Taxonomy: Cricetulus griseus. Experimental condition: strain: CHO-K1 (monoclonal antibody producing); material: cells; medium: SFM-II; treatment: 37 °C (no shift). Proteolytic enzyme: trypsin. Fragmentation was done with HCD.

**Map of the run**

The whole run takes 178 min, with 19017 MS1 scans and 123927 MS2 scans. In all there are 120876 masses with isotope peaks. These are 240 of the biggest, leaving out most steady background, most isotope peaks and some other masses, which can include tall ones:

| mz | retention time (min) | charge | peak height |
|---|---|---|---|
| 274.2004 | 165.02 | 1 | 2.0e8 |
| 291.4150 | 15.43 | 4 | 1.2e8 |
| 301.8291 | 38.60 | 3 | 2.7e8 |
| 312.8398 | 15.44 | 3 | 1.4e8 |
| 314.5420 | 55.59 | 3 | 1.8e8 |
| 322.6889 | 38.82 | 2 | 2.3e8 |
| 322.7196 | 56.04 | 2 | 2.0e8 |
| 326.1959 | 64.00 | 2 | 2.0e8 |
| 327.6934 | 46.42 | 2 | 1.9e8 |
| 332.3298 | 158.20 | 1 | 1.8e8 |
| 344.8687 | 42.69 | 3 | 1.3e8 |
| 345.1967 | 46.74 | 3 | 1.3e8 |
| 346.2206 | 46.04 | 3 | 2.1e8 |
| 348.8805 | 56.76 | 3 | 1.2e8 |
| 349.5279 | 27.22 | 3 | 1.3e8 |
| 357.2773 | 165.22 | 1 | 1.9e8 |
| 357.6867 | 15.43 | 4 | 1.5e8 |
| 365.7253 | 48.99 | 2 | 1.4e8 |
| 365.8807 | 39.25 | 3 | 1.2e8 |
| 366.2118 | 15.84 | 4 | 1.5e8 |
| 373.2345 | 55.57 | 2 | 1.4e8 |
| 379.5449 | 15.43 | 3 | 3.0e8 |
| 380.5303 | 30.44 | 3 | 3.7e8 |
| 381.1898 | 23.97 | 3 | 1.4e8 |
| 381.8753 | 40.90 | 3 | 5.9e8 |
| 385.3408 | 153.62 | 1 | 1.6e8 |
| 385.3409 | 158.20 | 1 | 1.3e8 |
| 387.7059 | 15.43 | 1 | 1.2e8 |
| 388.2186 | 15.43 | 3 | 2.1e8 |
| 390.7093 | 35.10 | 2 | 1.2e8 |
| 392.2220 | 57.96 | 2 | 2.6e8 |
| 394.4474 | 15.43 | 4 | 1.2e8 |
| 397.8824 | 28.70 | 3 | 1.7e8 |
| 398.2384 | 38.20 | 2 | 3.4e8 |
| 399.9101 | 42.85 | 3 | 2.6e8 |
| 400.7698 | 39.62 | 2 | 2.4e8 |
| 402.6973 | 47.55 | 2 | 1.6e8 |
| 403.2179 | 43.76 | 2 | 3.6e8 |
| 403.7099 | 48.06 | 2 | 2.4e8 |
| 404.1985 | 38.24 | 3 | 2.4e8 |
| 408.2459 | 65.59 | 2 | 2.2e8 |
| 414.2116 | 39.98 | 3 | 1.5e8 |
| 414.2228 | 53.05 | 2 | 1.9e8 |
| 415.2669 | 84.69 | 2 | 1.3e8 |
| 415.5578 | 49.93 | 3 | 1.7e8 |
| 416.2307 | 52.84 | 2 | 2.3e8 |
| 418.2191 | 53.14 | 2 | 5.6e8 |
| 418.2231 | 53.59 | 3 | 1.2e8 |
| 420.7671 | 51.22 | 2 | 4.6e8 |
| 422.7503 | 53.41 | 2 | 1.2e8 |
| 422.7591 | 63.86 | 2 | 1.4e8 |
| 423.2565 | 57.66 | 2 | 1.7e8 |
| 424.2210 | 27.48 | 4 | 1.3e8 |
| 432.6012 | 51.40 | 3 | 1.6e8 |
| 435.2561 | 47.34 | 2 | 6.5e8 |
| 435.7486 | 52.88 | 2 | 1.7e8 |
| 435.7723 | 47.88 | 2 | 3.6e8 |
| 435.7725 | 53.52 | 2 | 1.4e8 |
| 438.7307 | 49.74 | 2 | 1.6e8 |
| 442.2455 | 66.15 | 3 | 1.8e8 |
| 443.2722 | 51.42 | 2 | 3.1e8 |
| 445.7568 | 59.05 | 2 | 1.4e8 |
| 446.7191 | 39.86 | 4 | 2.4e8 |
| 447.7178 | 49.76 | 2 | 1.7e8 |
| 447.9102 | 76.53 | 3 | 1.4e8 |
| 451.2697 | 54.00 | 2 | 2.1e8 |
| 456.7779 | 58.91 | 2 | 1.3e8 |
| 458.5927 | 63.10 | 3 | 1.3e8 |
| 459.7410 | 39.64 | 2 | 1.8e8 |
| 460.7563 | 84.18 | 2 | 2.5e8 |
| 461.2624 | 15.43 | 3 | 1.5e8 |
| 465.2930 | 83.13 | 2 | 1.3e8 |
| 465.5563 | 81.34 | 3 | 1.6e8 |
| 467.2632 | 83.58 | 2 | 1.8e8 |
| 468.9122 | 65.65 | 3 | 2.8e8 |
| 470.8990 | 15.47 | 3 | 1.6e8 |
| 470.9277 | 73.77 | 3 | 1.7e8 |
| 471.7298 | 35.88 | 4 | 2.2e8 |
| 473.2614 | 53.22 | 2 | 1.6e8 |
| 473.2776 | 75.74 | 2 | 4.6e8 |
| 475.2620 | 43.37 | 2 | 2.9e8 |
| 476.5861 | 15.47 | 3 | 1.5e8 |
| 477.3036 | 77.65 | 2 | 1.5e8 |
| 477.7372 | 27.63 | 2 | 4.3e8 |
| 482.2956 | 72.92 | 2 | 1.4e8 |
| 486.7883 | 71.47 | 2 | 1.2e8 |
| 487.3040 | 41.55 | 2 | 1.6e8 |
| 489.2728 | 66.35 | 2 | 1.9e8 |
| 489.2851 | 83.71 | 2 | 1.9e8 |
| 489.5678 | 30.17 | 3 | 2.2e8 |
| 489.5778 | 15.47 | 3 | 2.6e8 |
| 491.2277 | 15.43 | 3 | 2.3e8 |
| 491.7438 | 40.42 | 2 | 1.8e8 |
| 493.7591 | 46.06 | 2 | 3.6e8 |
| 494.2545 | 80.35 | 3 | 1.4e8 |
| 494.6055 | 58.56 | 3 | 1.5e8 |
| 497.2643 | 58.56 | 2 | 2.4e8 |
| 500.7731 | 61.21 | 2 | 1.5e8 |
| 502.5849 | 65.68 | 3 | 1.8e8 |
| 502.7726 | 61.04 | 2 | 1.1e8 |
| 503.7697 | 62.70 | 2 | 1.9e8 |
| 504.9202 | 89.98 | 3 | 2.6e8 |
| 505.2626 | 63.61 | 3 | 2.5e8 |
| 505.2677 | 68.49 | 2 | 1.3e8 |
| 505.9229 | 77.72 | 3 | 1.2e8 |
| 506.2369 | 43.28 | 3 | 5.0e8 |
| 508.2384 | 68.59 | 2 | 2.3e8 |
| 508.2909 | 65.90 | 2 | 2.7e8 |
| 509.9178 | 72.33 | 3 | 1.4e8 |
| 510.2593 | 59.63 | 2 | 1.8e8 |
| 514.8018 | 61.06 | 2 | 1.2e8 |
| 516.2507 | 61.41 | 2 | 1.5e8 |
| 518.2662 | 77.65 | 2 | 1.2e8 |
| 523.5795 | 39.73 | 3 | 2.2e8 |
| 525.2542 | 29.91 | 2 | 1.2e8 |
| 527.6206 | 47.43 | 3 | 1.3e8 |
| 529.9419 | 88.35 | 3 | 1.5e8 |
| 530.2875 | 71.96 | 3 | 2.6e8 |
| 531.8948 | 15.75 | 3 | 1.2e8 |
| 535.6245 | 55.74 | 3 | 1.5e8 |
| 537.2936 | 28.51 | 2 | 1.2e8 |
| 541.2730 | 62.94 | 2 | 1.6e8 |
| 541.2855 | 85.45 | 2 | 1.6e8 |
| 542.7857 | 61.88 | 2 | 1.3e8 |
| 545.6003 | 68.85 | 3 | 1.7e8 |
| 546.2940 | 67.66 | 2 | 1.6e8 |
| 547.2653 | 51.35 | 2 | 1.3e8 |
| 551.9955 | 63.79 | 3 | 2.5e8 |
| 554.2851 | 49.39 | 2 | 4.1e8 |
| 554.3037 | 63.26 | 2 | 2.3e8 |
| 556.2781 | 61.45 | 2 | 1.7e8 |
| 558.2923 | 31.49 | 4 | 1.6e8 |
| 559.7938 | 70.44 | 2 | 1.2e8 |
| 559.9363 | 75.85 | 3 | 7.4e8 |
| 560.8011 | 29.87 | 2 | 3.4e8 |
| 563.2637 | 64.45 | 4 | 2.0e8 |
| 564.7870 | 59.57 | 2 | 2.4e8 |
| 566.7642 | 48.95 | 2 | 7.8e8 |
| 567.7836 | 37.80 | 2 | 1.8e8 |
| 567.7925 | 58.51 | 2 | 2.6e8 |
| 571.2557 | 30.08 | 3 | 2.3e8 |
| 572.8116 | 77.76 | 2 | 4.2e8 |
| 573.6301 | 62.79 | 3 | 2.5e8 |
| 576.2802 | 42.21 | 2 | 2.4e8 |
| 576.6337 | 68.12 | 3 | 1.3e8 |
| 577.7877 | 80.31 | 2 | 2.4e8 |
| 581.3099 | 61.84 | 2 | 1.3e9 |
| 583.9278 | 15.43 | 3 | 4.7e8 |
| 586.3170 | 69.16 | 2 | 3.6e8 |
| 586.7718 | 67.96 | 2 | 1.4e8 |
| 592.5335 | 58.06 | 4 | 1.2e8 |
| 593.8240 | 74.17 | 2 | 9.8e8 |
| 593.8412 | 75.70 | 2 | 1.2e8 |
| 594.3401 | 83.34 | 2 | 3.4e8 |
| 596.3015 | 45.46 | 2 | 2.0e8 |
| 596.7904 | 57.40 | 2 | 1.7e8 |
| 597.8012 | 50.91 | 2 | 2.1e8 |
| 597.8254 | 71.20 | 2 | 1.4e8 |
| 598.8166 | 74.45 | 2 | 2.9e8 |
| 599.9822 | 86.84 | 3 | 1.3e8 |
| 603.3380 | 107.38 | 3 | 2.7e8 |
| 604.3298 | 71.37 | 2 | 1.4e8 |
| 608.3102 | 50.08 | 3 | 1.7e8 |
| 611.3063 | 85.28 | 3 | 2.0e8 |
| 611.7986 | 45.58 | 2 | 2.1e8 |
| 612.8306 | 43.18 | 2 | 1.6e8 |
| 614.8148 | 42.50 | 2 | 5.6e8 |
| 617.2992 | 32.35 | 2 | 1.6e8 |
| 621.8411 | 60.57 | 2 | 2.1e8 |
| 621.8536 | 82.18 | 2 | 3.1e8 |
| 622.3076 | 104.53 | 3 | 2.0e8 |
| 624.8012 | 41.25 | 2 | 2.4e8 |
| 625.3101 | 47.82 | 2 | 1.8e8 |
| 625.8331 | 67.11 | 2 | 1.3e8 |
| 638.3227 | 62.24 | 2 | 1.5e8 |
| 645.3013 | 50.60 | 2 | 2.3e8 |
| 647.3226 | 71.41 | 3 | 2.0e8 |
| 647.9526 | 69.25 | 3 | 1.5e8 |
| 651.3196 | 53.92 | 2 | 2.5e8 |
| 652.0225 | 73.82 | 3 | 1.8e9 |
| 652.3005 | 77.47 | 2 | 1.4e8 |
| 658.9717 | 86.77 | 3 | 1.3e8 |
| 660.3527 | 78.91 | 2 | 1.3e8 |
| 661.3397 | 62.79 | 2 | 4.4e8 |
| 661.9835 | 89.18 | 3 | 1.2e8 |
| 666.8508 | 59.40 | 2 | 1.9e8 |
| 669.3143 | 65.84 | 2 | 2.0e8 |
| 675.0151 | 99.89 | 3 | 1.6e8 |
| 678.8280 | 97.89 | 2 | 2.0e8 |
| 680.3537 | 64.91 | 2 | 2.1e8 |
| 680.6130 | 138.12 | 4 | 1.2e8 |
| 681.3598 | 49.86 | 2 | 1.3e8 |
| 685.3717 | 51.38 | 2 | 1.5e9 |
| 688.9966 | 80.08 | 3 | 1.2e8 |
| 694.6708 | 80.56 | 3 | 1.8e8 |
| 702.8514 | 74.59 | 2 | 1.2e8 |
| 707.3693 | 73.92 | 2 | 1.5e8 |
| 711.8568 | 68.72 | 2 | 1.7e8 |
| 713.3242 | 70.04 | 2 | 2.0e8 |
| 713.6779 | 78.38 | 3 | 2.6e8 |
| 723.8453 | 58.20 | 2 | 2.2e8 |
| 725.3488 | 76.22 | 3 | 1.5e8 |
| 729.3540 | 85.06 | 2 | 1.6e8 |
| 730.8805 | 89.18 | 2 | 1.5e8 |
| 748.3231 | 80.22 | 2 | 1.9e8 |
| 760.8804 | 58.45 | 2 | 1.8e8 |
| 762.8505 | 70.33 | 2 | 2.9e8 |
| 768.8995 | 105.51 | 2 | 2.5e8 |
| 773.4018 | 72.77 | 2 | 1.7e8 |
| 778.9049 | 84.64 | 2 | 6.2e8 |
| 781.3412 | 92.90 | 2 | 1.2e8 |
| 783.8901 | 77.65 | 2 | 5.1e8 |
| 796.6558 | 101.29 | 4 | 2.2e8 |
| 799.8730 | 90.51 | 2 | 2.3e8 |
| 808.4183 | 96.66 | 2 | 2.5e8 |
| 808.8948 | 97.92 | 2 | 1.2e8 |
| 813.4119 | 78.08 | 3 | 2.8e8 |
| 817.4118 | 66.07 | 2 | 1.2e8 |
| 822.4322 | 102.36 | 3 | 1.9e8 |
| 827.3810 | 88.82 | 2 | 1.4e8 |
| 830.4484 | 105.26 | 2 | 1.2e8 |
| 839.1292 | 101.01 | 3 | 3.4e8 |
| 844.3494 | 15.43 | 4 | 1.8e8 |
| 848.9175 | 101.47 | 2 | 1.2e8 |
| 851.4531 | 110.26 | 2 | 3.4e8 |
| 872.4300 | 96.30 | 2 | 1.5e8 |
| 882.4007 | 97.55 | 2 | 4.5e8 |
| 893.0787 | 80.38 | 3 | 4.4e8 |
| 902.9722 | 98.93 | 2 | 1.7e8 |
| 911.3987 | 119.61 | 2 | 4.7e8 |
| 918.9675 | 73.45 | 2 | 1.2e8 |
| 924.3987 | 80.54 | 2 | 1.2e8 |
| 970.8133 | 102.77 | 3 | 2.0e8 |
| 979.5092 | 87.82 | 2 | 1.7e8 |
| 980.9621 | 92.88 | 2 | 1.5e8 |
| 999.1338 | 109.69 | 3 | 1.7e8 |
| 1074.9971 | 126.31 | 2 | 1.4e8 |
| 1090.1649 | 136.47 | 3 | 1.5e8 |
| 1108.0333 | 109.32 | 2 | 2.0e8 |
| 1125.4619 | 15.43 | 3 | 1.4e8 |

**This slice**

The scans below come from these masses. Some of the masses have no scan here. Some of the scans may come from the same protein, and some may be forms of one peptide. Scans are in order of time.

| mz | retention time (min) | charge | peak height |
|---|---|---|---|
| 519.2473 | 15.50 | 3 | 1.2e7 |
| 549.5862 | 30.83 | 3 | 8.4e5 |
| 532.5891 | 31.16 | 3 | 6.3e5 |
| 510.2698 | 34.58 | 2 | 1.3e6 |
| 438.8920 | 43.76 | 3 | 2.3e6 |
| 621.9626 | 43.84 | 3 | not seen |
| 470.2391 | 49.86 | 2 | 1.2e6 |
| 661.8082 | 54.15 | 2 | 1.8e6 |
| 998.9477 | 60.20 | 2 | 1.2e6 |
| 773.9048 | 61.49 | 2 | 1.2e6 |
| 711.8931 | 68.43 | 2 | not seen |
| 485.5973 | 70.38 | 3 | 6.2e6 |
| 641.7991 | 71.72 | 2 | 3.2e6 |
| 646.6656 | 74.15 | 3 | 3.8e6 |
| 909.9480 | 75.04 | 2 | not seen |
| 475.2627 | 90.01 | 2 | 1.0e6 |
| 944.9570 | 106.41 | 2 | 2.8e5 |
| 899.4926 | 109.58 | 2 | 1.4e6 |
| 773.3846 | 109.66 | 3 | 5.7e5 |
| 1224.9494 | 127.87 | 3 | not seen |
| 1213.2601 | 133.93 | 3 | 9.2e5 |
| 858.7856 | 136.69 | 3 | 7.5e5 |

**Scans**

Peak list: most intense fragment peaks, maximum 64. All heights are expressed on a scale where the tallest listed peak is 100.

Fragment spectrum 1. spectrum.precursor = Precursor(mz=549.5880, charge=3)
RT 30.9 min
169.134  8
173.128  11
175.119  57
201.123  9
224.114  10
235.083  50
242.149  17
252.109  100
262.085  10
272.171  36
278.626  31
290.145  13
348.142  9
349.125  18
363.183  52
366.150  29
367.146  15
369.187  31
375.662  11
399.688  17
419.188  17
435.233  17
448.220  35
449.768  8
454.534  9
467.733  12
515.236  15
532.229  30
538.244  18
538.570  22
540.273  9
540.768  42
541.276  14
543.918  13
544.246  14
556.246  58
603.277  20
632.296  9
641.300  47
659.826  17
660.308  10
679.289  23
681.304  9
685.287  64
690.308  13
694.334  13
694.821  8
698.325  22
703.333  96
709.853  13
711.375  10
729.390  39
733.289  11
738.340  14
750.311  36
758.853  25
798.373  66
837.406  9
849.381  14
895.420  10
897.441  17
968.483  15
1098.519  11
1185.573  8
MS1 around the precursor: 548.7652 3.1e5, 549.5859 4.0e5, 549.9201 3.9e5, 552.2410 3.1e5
Ions assigned: 175.12 [y1] | 290.15 [y2] | 419.19 [y3] | 556.25 [y4] | 278.63 [y4(2+)] | 685.29 [y5] | 798.37 [y6] | 399.69 [y6(2+)] | 897.44 [y7] | 968.48 [y8] | 641.30 [y11(2+)] | 698.33 [y12(2+)] | 252.11 [b2] | 366.15 [b3] | 750.31 [b7] | 375.66 [b7(2+)] | 849.38 [b8] | 538.24 [y4-H2O] | 632.30 [y11-H2O(2+)] | 235.08 [b2-NH3] | 348.14 [b3-H2O] | 349.13 [b3-NH3] | 532.23 [b5-H2O] | 733.29 [b7-NH3] | 367.15 [b7-NH3(2+)] | 224.11 [a2] | 543.92 [prec-NH3(3+)]
Peptide call: NHNPSEAVLEHEDR, probability 99%
Source protein: Telomere-associated protein RIF1 (Rif1, A0A9J7G6T6)

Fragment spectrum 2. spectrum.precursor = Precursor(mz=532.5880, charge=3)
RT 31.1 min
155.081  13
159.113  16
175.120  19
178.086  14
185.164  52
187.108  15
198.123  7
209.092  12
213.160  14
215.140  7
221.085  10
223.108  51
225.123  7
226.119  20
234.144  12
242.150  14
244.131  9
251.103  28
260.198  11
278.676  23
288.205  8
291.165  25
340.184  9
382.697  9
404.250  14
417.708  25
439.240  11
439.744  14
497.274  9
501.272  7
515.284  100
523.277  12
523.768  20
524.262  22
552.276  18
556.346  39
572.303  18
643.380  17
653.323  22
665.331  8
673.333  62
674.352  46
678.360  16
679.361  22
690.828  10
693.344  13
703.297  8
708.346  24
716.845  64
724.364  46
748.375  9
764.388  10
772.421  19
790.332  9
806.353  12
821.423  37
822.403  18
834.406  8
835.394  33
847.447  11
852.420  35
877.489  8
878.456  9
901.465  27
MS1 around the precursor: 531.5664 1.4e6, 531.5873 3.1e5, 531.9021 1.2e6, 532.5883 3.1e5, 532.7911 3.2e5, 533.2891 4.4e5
Ions assigned: 260.20 [y2] | 556.35 [y6] | 278.68 [y6(2+)] | 643.38 [y7] | 772.42 [y8] | 901.47 [y9] | 515.28 [y10(2+)] | 572.30 [y11(2+)] | 673.33 [y13(2+)] | 716.85 [y14(2+)] | 251.10 [b2] | 223.11 [a2] | 226.12 [internal PGA]
Peptide call: YSSDNKEESPGAALK, probability 99%
Source protein: Telomere-associated protein RIF1 (Rif1, A0A9J7G6T6)

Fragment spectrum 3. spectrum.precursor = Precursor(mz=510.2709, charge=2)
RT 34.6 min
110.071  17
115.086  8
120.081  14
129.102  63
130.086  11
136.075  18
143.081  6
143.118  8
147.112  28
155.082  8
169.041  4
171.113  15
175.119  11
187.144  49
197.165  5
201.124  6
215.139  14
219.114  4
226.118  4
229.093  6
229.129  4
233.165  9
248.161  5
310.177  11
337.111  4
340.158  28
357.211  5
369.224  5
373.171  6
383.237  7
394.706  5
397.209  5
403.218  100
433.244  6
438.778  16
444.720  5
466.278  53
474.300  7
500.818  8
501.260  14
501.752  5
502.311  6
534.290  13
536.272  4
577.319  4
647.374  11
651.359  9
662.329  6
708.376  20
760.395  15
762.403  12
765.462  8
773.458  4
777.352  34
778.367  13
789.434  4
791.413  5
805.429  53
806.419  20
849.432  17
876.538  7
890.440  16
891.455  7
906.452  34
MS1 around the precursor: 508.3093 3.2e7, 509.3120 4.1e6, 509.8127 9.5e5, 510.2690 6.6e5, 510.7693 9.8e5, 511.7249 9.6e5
Ions assigned: 147.11 [y1] | 433.24 [y4] | 534.29 [y5] | 647.37 [y6] | 762.40 [y7] | 849.43 [y8] | 906.45 [y9] | 171.11 [b2] | 373.17 [b4] | 129.10 [y1-H2O] | 130.09 [y1-NH3] | 444.72 [y9-H2O(2+)] | 143.12 [a2] | 501.26 [prec-H2O(2+)] | 501.75 [prec-NH3(2+)]
Peptide call: LGSDLTSAQK, probability 99%
Source protein: Golgin subfamily A member 3 isoform X1 (Golga3, A0A9J7GW86)

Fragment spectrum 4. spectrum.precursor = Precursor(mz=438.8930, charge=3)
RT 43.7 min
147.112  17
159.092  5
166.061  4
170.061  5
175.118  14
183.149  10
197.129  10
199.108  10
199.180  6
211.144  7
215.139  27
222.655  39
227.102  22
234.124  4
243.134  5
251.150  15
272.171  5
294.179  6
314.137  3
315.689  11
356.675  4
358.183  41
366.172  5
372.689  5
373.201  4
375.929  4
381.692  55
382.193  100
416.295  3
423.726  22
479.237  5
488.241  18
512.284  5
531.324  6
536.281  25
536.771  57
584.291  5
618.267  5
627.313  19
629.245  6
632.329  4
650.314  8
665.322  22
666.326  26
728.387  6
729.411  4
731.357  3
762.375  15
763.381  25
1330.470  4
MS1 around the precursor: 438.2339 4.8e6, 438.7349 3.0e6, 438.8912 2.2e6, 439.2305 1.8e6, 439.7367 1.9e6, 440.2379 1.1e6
Ions assigned: 175.12 [y1] | 222.66 [y3(2+)] | 315.69 [y5(2+)] | 373.20 [y6(2+)] | 423.73 [y7(2+)] | 488.24 [y8(2+)] | 536.77 [y9(2+)] | 358.18 [y9(3+)] | 243.13 [b2] | 479.24 [y8-H2O(2+)] | 215.14 [a2]
Peptide call: ELPETDADLRR, probability 99%
Source protein: Histone PARylation factor 1 (A0A8C2QKW0)

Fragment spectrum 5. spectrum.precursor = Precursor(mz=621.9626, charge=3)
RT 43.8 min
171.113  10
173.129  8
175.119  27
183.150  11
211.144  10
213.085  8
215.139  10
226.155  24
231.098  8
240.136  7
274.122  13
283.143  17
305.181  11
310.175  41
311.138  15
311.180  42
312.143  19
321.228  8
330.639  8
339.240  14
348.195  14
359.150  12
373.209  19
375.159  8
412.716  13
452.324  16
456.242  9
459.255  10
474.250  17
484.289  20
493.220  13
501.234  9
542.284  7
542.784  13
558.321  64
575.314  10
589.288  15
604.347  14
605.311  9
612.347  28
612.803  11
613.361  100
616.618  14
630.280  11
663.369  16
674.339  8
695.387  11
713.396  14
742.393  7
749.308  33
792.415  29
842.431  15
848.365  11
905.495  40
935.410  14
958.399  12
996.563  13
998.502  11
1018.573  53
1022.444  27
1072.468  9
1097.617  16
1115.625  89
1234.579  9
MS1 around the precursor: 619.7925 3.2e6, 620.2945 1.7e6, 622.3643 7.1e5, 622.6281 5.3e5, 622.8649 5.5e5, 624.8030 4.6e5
Ions assigned: 373.21 [y3] | 474.25 [y4] | 589.29 [y5] | 749.31 [y6] | 375.16 [y6(2+)] | 848.37 [y7] | 935.41 [y8] | 1022.44 [y9] | 484.29 [b4] | 612.35 [b5] | 713.40 [b6] | 842.43 [b7] | 456.24 [y4-H2O] | 695.39 [b6-H2O] | 348.20 [b6-H2O(2+)] | 412.72 [b7-H2O(2+)] | 998.50 [b9-H2O]
Peptide call: RLDVQTESSVC(+57.02)DTPEK, probability 99%
Source protein: Telomere-associated protein RIF1 (Rif1, A0A9J7G6T6)

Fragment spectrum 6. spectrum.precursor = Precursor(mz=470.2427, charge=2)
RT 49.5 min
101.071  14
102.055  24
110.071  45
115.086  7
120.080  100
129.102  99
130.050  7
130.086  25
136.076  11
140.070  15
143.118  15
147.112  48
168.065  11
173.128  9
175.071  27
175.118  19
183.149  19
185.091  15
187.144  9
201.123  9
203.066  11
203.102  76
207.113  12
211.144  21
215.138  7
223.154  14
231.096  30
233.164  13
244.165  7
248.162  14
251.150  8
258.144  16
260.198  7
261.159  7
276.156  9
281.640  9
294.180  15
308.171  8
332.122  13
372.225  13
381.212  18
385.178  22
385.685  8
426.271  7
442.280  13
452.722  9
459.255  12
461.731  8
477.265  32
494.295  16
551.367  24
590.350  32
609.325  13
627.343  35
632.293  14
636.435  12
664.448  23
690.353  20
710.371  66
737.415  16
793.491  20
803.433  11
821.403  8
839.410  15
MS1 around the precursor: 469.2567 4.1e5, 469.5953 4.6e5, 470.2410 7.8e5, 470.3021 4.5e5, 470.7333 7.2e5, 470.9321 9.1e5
Ions assigned: 147.11 [y1] | 248.16 [y2] | 477.27 [y4] | 590.35 [y5] | 737.42 [y6] | 203.07 [b2] | 129.10 [y1-H2O] | 130.09 [y1-NH3] | 459.26 [y4-H2O] | 332.12 [b3-H2O] | 175.07 [a2] | 461.73 [prec-NH3(2+)] | 101.07 [Imm-Q] | 120.08 [Imm-F]
Peptide call: DSFLTQTK, probability 99%
Source protein: Telomere-associated protein RIF1 (Rif1, A0A9J7G6T6)

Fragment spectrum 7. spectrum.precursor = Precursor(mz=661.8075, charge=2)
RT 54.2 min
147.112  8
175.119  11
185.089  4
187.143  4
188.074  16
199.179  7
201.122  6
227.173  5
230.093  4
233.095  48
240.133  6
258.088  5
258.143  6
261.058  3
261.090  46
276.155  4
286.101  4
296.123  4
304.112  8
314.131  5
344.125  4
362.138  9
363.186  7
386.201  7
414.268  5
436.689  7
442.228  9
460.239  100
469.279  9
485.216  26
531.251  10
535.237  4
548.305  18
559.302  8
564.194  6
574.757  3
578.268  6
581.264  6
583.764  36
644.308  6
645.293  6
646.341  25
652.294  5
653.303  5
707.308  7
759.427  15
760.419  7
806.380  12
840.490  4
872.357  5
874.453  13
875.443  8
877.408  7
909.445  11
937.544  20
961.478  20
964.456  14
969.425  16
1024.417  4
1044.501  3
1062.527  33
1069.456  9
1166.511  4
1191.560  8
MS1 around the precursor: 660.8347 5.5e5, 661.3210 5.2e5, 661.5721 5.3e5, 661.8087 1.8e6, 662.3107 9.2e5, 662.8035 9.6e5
Ions assigned: 147.11 [y1] | 276.16 [y2] | 363.19 [y3] | 460.24 [y4] | 559.30 [y5] | 646.34 [y6] | 759.43 [y7] | 874.45 [y8] | 961.48 [y9] | 1062.53 [y10] | 1191.56 [y11] | 261.09 [b2] | 362.14 [b3] | 564.19 [b5] | 258.14 [y2-H2O] | 442.23 [y4-H2O] | 1044.50 [y10-H2O] | 344.13 [b3-H2O] | 233.10 [a2] | 653.30 [prec-NH3(2+)] | 201.12 [internal IS] | 286.10 [internal TSD-H2O] | 296.12 [internal PSE-H2O] | 304.11 [internal TSD] | 314.13 [internal PSE]
Peptide call: METSDISVPSEK, probability 99%
Source protein: Telomere-associated protein RIF1 (Rif1, A0A9J7G6T6)

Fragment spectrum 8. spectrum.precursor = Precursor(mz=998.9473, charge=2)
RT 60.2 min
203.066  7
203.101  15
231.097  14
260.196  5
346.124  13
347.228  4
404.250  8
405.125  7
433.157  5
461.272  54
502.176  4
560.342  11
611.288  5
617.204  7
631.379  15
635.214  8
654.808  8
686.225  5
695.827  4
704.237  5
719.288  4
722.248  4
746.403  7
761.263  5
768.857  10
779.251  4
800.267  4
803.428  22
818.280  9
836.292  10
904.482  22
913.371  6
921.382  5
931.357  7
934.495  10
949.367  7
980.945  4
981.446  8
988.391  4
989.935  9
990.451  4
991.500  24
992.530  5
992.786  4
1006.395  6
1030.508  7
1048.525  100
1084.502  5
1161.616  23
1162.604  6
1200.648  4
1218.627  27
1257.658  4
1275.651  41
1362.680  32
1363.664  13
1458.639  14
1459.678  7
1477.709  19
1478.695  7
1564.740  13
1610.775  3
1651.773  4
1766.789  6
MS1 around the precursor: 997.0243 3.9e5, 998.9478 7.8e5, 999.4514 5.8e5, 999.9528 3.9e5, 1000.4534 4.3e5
Ions assigned: 260.20 [y2] | 347.23 [y3] | 404.25 [y4] | 461.27 [y5] | 560.34 [y6] | 631.38 [y7] | 746.40 [y8] | 803.43 [y9] | 904.48 [y10] | 991.50 [y11] | 1048.53 [y12] | 1161.62 [y13] | 1218.63 [y14] | 1275.65 [y15] | 1362.68 [y16] | 1477.71 [y17] | 1564.74 [y18] | 1651.77 [y19] | 1766.79 [y20] | 231.10 [b2] | 346.12 [b3] | 433.16 [b4] | 635.21 [b6] | 722.25 [b7] | 836.29 [b9] | 949.37 [b10] | 1006.40 [b11] | 1030.51 [y12-H2O] | 1257.66 [y15-H2O] | 1459.68 [y17-H2O] | 502.18 [b5-H2O] | 617.20 [b6-H2O] | 704.24 [b7-H2O] | 761.26 [b8-H2O] | 818.28 [b9-H2O] | 931.36 [b10-H2O] | 988.39 [b11-H2O] | 203.10 [a2] | 921.38 [a10] | 989.94 [prec-H2O(2+)] | 203.07 [internal DS] | 405.13 [internal DSSD]
Peptide call: TEDSSDSGGLGSTGDAVGGSLK, probability 99%
Source protein: Golgin subfamily A member 3 isoform X1 (Golga3, A0A9J7GW86)

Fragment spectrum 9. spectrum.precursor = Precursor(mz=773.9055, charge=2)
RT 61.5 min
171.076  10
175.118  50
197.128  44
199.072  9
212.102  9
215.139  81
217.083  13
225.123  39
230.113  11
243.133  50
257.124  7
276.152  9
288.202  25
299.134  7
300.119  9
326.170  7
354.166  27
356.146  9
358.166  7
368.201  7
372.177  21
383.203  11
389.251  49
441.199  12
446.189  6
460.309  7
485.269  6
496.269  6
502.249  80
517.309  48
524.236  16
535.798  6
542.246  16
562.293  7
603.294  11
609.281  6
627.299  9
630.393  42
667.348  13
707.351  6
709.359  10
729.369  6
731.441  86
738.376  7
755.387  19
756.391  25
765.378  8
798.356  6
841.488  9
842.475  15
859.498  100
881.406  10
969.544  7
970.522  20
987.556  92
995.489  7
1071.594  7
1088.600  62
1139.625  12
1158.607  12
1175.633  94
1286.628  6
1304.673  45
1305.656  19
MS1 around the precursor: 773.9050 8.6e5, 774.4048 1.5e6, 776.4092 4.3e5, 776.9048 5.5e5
Ions assigned: 175.12 [y1] | 288.20 [y2] | 389.25 [y3] | 517.31 [y4] | 630.39 [y5] | 731.44 [y6] | 859.50 [y7] | 987.56 [y8] | 1088.60 [y9] | 1175.63 [y10] | 1304.67 [y11] | 243.13 [b2] | 372.18 [b3] | 841.49 [y7-H2O] | 842.48 [y7-NH3] | 969.54 [y8-H2O] | 970.52 [y8-NH3] | 535.80 [y9-H2O(2+)] | 1158.61 [y10-NH3] | 225.12 [b2-H2O] | 354.17 [b3-H2O] | 441.20 [b4-H2O] | 542.25 [b5-H2O] | 798.36 [b7-H2O] | 215.14 [a2] | 199.07 [internal ES-H2O] | 212.10 [internal TQ-H2O] | 217.08 [internal ES] | 230.11 [internal TQ] | 257.12 [internal QQ] | 446.19 [internal ESTQ]
Peptide call: ELESTQQTLQTIR, probability 99%
Source protein: Golgin subfamily A member 3 isoform X1 (Golga3, A0A9J7GW86)

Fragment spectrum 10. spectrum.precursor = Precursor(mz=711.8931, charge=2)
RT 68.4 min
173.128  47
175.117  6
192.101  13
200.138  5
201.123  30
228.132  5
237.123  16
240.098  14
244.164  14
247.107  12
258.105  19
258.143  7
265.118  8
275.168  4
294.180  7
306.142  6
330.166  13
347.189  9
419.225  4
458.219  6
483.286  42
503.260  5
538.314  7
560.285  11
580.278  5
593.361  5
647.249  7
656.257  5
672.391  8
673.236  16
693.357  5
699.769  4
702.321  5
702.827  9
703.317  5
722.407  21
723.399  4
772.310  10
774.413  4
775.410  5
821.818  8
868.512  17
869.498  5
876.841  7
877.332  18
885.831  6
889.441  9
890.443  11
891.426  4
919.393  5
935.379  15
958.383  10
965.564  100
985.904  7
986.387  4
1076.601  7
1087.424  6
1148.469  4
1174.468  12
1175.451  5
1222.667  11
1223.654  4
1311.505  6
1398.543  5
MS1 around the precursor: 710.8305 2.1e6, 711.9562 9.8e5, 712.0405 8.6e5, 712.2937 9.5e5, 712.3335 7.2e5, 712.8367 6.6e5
Ions assigned: 244.16 [y2] | 672.39 [y6] | 868.51 [y8] | 965.56 [y9] | 483.29 [y9(2+)] | 1222.67 [y11] | 201.12 [b2] | 330.17 [b3] | 458.22 [b4] | 1076.60 [y10-NH3] | 538.31 [y10-H2O(2+)] | 173.13 [a2] | 240.10 [internal EQ-H2O] | 258.11 [internal EQ] | 294.18 [internal PPV] | 593.36 [internal PPVSVI]
Peptide call: TVEQPPVSVIEPK, probability 99%
Source protein: DNA polymerase delta subunit 3 (H671_3g8896, A0A061IHA4)

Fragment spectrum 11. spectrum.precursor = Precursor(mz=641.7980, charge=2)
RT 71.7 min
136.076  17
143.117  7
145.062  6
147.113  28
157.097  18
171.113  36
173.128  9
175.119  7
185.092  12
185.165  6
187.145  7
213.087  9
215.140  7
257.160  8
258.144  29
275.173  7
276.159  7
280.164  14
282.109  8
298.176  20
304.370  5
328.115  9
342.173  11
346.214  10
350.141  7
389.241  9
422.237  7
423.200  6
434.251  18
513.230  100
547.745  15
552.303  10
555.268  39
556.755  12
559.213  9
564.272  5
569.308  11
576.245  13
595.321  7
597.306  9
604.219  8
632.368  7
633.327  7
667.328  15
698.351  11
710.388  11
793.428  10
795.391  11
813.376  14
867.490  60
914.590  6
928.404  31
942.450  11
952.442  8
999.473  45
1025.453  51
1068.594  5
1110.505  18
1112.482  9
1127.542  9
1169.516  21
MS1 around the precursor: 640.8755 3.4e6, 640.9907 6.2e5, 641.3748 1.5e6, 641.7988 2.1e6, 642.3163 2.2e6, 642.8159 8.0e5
Ions assigned: 147.11 [y1] | 275.17 [y2] | 422.24 [y3] | 569.31 [y4] | 698.35 [y5] | 813.38 [y6] | 928.40 [y7] | 1025.45 [y8] | 513.23 [y8(2+)] | 1112.48 [y9] | 556.76 [y9(2+)] | 1169.52 [y10] | 171.11 [b2] | 258.14 [b3] | 257.16 [y2-H2O] | 547.75 [y9-H2O(2+)] | 576.25 [y10-H2O(2+)] | 143.12 [a2] | 145.06 [internal GS] | 157.10 [internal SP-CO] | 185.09 [internal SP] | 213.09 [internal PD] | 328.12 [internal PDD] | 423.20 [internal FFQ]
Peptide call: LGSPDDEFFQK, probability 99%
Source protein: Syntaxin-4 (Stx4, G3I7C7)

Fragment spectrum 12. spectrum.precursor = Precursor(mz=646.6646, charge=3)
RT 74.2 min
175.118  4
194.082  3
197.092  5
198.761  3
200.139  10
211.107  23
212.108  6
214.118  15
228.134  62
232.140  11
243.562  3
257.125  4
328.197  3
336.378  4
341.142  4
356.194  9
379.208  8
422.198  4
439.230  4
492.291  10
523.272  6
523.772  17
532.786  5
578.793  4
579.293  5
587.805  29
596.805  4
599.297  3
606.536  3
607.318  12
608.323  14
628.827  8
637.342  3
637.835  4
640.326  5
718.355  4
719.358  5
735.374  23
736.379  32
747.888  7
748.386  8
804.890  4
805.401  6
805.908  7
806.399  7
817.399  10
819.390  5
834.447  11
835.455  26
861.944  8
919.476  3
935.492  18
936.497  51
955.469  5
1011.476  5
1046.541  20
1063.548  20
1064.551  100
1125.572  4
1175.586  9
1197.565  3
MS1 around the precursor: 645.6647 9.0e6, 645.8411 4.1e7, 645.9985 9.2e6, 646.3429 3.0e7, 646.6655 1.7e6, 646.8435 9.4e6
Ions assigned: -
Peptide call: unknown
Several fragments fit a peptide of similar m/z: VQQTVQDLFGR, charge 2, m/z 645.84; its peaks: 175.12 [y1] | 228.13 [b2] | 232.14 [y2] | 356.19 [b3] | 379.21 [y3] | 492.29 [y4] | 607.32 [y5] | 735.37 [y6] | 834.45 [y7] | 935.49 [y8] | 1063.55 [y9]

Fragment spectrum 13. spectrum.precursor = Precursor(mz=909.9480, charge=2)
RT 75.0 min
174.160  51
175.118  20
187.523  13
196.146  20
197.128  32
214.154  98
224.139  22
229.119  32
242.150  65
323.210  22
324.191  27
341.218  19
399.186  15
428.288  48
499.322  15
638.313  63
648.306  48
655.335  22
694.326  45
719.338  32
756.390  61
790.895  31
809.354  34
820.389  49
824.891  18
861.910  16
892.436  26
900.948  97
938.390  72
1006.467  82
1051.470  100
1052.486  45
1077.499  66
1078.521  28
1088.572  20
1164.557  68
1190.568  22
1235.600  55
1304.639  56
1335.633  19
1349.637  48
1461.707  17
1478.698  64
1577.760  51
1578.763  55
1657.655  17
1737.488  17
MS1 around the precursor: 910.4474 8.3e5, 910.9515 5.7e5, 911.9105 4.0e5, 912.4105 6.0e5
Ions assigned: 694.33 [y6] | 809.35 [y7] | 938.39 [y8] | 1051.47 [y9] | 1164.56 [y10] | 1235.60 [y11] | 1349.64 [y12] | 1478.70 [y13] | 1577.76 [y14] | 242.15 [b2] | 341.22 [b3] | 655.34 [b6] | 224.14 [b2-H2O] | 323.21 [b3-H2O] | 324.19 [b3-NH3] | 638.31 [b6-NH3] | 214.15 [a2] | 900.95 [prec-H2O(2+)] | 229.12 [internal VE] | 1578.76 [y14 isotope]
Peptide call: QIVENALLEDSTTEEK, probability 99%
Source protein: Telomere-associated protein RIF1 (Rif1, A0A9J7G6T6)

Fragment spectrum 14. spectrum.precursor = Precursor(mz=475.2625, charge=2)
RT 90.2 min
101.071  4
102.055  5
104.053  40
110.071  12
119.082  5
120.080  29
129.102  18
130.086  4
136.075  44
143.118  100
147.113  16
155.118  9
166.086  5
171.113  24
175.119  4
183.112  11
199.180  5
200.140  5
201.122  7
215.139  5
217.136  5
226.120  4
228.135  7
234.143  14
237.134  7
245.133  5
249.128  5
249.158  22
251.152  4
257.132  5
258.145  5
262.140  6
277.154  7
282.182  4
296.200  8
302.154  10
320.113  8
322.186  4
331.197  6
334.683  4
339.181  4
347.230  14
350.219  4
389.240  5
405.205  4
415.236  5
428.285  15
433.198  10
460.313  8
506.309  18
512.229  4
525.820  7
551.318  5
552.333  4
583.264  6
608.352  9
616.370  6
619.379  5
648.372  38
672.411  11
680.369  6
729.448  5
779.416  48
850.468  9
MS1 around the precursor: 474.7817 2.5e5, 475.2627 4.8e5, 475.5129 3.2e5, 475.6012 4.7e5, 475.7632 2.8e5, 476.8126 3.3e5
Ions assigned: 147.11 [y1] | 234.14 [y2] | 347.23 [y3] | 460.31 [y4] | 648.37 [y6] | 779.42 [y7] | 171.11 [b2] | 302.15 [b3] | 129.10 [y1-H2O] | 130.09 [y1-NH3] | 143.12 [a2] | 183.11 [internal LS-H2O] | 201.12 [internal LS] | 217.14 [internal IM-CO] | 245.13 [internal IM] | 320.11 [internal MGM] | 415.24 [internal GMLL] | 104.05 [Imm-M]
Peptide call: GIMGMLLSK, probability 99%
Source protein: DNA polymerase delta subunit 3 (H671_3g8896, A0A061IHA4)

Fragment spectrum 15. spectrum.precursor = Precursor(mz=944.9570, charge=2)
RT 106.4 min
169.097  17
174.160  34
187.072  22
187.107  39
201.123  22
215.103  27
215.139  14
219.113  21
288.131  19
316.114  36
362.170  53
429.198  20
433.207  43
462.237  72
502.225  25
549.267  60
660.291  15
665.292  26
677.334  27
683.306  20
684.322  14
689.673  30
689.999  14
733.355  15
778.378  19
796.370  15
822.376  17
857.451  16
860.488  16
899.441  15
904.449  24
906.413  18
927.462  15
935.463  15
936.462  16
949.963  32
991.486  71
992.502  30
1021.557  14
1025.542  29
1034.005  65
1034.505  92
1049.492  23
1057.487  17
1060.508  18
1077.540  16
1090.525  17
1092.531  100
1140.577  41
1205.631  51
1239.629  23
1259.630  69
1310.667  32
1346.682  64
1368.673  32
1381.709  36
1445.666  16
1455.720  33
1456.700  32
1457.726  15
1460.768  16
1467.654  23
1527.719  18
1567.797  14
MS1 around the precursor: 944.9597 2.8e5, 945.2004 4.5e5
Ions assigned: 462.24 [y4] | 549.27 [y5] | 677.33 [y6] | 904.45 [y8] | 991.49 [y9] | 1092.53 [y10] | 1205.63 [y11] | 1368.67 [y12] | 1455.72 [y13] | 215.10 [b2] | 362.17 [b3] | 433.21 [b4] | 683.31 [b6] | 660.29 [y6-NH3] | 502.23 [b5-H2O] | 665.29 [b6-H2O] | 778.38 [b7-H2O] | 187.11 [a2] | 935.46 [prec-H2O(2+)]
Peptide call: DVFASYLTSNIQSPSMK via the M+1 peak, probability 99%
Source protein: Zinc finger CCHC domain-containing protein 8 (H671_4g12372, A0A061I7G8)

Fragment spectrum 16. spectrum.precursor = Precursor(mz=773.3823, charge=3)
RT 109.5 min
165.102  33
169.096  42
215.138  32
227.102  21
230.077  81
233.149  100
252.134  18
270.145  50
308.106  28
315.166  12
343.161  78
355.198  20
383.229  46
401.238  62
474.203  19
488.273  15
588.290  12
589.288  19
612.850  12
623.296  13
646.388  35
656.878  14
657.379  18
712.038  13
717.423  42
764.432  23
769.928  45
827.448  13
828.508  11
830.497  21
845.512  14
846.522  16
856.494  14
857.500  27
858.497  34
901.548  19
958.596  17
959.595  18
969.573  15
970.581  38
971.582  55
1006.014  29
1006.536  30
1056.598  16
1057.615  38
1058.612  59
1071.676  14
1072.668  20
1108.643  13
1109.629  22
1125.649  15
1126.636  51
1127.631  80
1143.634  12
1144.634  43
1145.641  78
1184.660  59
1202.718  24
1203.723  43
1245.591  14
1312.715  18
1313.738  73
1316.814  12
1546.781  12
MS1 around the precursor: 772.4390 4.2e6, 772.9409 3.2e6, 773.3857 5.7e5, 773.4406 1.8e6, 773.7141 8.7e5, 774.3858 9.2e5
Ions assigned: 646.39 [y6] | 717.42 [y7] | 830.50 [y8] | 901.55 [y9] | 1184.66 [y12] | 656.88 [y13(2+)] | 769.93 [y15(2+)] | 827.45 [y16(2+)] | 1006.01 [y19(2+)] | 308.11 [b2] | 657.38 [y13(2+) isotope]
Peptide call: FC(+57.02)EDLDPEKPADALATSLGLR, probability 90%
Source protein: Histone PARylation factor 1 (A0A8C2QKW0)

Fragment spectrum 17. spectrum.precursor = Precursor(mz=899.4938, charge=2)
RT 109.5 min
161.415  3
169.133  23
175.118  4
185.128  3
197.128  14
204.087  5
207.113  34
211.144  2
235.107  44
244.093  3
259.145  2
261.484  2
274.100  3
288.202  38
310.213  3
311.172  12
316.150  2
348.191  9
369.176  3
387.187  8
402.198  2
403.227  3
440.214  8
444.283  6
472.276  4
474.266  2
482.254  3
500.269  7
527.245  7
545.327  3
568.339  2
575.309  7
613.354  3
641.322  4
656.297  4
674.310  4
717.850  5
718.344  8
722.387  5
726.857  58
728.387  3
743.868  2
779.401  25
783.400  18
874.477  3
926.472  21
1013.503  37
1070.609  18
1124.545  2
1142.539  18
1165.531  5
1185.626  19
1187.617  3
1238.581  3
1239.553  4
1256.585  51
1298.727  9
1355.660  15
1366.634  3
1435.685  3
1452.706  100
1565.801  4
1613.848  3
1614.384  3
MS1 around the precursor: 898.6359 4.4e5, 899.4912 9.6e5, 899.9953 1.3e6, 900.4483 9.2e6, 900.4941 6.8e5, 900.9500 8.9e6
Ions assigned: 444.28 [y4] | 545.33 [y5] | 874.48 [y8] | 1070.61 [y10] | 1185.63 [y11] | 1298.73 [y12] | 1613.85 [y15] | 185.13 [b2] | 387.19 [b4] | 500.27 [b5] | 613.35 [b6] | 728.39 [b7] | 369.18 [b4-H2O] | 482.25 [b5-H2O] | 472.28 [a5]
Peptide call: LASDLIDPVTLDTPLSK, probability 90%
Source protein: Telomere-associated protein RIF1 (Rif1, A0A9J7G6T6)
Probable co-eluting peptide: AYLPVNESFGFTADLR, charge 2, m/z 900.45; its peaks: 175.12 [y1] | 235.11 [b2] | 288.20 [y2] | 348.19 [b3] | 403.23 [y3] | 474.27 [y4] | 575.31 [y5] | 779.40 [y7] | 926.47 [y8] | 1013.50 [y9] | 1142.54 [y10] | 1256.59 [y11] | 1355.66 [y12] | 1452.71 [y13] | 1565.80 [y14]

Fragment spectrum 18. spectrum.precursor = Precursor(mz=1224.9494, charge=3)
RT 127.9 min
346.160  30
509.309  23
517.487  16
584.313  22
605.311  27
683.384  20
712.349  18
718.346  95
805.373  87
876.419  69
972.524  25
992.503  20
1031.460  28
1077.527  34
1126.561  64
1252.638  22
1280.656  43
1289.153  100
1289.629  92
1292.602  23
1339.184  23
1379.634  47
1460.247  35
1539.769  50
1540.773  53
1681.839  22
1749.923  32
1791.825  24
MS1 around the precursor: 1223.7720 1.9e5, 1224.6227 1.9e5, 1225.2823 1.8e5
Ions assigned: 718.35 [y7] | 805.37 [y8] | 876.42 [y9] | 1292.60 [y13] | 1379.63 [y14] | 509.31 [b5] | 1280.66 [b12] | 1539.77 [b14] | 1749.92 [b16] | 1791.83 [y18-NH3] | 1540.77 [b14 isotope]
Peptide call: LGPQLPGNFEQVC(+57.02)VPLIQSTISTDSIASPQGSSSR via the M+2 peak, probability 90%
Source protein: Telomere-associated protein RIF1 (Rif1, A0A9J7G6T6)

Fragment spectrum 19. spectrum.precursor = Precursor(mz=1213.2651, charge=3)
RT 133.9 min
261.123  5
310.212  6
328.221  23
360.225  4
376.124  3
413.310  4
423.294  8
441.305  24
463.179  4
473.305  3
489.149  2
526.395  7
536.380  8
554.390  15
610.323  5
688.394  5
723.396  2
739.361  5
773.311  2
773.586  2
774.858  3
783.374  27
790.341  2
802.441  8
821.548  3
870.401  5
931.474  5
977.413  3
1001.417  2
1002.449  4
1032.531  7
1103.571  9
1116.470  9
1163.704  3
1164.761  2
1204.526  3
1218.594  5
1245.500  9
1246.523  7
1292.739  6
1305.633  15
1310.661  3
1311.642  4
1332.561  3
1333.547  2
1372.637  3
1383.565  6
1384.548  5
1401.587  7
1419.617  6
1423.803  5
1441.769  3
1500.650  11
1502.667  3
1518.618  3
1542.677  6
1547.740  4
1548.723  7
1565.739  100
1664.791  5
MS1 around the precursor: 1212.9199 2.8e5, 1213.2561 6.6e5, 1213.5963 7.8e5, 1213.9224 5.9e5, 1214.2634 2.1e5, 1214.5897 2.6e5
Ions assigned: 360.23 [y3] | 473.31 [y4] | 688.39 [y6] | 802.44 [y7] | 931.47 [y8] | 1032.53 [y9] | 1103.57 [y10] | 1218.59 [y11] | 1305.63 [y12] | 1565.74 [y14] | 783.37 [y14(2+)] | 1664.79 [y15] | 328.22 [b3] | 441.31 [b4] | 554.39 [b5] | 821.55 [b8] | 1163.70 [b11] | 1292.74 [b12] | 1423.80 [b13] | 1547.74 [y14-H2O] | 1548.72 [y14-NH3] | 774.86 [y14-NH3(2+)] | 310.21 [b3-H2O] | 423.29 [b4-H2O] | 536.38 [b5-H2O] | 413.31 [a4] | 526.40 [a5] | 261.12 [internal PY] | 463.18 [internal PYSD]
Peptide call: TLLLLPGLENVEMMDESSVPYSDATENSQLNVK via the M+1 peak, probability 99%
Source protein: Telomere-associated protein RIF1 (Rif1, A0A9J7G6T6)

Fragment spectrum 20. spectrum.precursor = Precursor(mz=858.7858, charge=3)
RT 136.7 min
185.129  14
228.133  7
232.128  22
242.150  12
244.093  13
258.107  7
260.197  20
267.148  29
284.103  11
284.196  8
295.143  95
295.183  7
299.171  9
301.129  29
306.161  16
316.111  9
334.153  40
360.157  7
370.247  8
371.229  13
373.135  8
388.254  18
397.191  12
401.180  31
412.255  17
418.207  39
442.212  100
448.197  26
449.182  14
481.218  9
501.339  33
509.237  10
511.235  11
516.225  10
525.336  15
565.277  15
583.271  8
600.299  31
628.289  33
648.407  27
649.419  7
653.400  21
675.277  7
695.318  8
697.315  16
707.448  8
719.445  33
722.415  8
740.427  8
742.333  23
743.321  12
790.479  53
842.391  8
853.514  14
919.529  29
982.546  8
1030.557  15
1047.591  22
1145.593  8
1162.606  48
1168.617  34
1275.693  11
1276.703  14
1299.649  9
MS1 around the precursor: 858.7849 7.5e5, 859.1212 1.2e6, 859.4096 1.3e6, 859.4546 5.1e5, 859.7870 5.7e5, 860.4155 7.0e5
Ions assigned: 260.20 [y2] | 388.25 [y3] | 501.34 [y4] | 648.41 [y5] | 719.45 [y6] | 790.48 [y7] | 919.53 [y8] | 1047.59 [y9] | 1162.61 [y10] | 1275.69 [y11] | 185.13 [b2] | 284.20 [b3] | 412.26 [b4] | 525.34 [b5] | 653.40 [b6] | 740.43 [b7] | 853.51 [b8] | 982.55 [b9] | 1168.62 [b11] | 1299.65 [b12] | 370.25 [y3-H2O] | 371.23 [y3-NH3] | 1030.56 [y9-NH3] | 1145.59 [y10-NH3] | 722.42 [b7-H2O] | 299.17 [internal AVQ] | 316.11 [internal EAD] | 360.16 [internal DML] | 373.14 [internal DQE] | 1276.70 [y11 isotope]
Peptide call: IAVQLQSIEADMLDQEAAFLQIK, probability 99%
Source protein: Golgin subfamily A member 3 isoform X1 (Golga3, A0A9J7GW86)

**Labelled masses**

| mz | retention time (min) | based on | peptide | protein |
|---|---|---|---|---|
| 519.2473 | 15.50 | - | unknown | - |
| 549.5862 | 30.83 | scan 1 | NHNPSEAVLEHEDR | Rif1 |
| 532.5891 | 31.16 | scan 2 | YSSDNKEESPGAALK | Rif1 |
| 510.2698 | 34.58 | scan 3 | LGSDLTSAQK | Golga3 |
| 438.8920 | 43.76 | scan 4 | ELPETDADLRR | Histone PARylation factor 1 (A0A8C2QKW0) |
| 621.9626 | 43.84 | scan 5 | RLDVQTESSVC(+57.02)DTPEK | Rif1 |
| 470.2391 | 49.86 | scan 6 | DSFLTQTK | Rif1 |
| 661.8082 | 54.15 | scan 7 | METSDISVPSEK | Rif1 |
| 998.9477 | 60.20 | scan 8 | TEDSSDSGGLGSTGDAVGGSLK | Golga3 |
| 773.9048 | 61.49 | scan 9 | ELESTQQTLQTIR | Golga3 |
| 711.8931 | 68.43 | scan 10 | TVEQPPVSVIEPK | DNA polymerase delta subunit 3 (A0A061IHA4) |
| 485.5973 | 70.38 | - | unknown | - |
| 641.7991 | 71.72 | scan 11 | LGSPDDEFFQK | Stx4 |
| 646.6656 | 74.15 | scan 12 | unknown | - |
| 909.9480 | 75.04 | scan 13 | QIVENALLEDSTTEEK | Rif1 |
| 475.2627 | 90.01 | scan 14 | GIMGMLLSK | DNA polymerase delta subunit 3 (A0A061IHA4) |
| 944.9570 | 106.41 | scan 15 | DVFASYLTSNIQSPSMK via the M+1 peak | Zinc finger CCHC domain-containing protein 8 (A0A061I7G8) |
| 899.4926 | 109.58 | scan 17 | LASDLIDPVTLDTPLSK | Rif1 |
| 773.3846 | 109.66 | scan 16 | FC(+57.02)EDLDPEKPADALATSLGLR | Histone PARylation factor 1 (A0A8C2QKW0) |
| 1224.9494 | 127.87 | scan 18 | LGPQLPGNFEQVC(+57.02)VPLIQSTISTDSIASPQGSSSR via the M+2 peak | Rif1 |
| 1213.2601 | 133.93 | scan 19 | TLLLLPGLENVEMMDESSVPYSDATENSQLNVK via the M+1 peak | Rif1 |
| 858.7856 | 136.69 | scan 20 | IAVQLQSIEADMLDQEAAFLQIK | Golga3 |

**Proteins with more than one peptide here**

- Scans 1, 2, 5, 6, 7, 13, 17, 18 and 19: 9 peptides of Telomere-associated protein RIF1 (Rif1, A0A9J7G6T6). These scans cover residues 349-383, 962-994, 1007-1014, 1330-1343, 1347-1362, 1678-1689, 1844-1858, 2017-2032 and 2357-2373 of its 2429 residues.
- Scans 3, 8, 9 and 20: 4 peptides of Golgin subfamily A member 3 isoform X1 (Golga3, A0A9J7GW86). These scans cover residues 265-286, 648-670, 991-1000 and 1327-1339 of its 1501 residues.
- Scans 4 and 16: 2 peptides of Histone PARylation factor 1 (A0A8C2QKW0). These scans cover residues 59-79 and 240-250 of its 346 residues.
- Scans 10 and 14: 2 peptides of DNA polymerase delta subunit 3 (H671_3g8896, A0A061IHA4). These scans cover residues 189-197 and 260-272 of its 499 residues.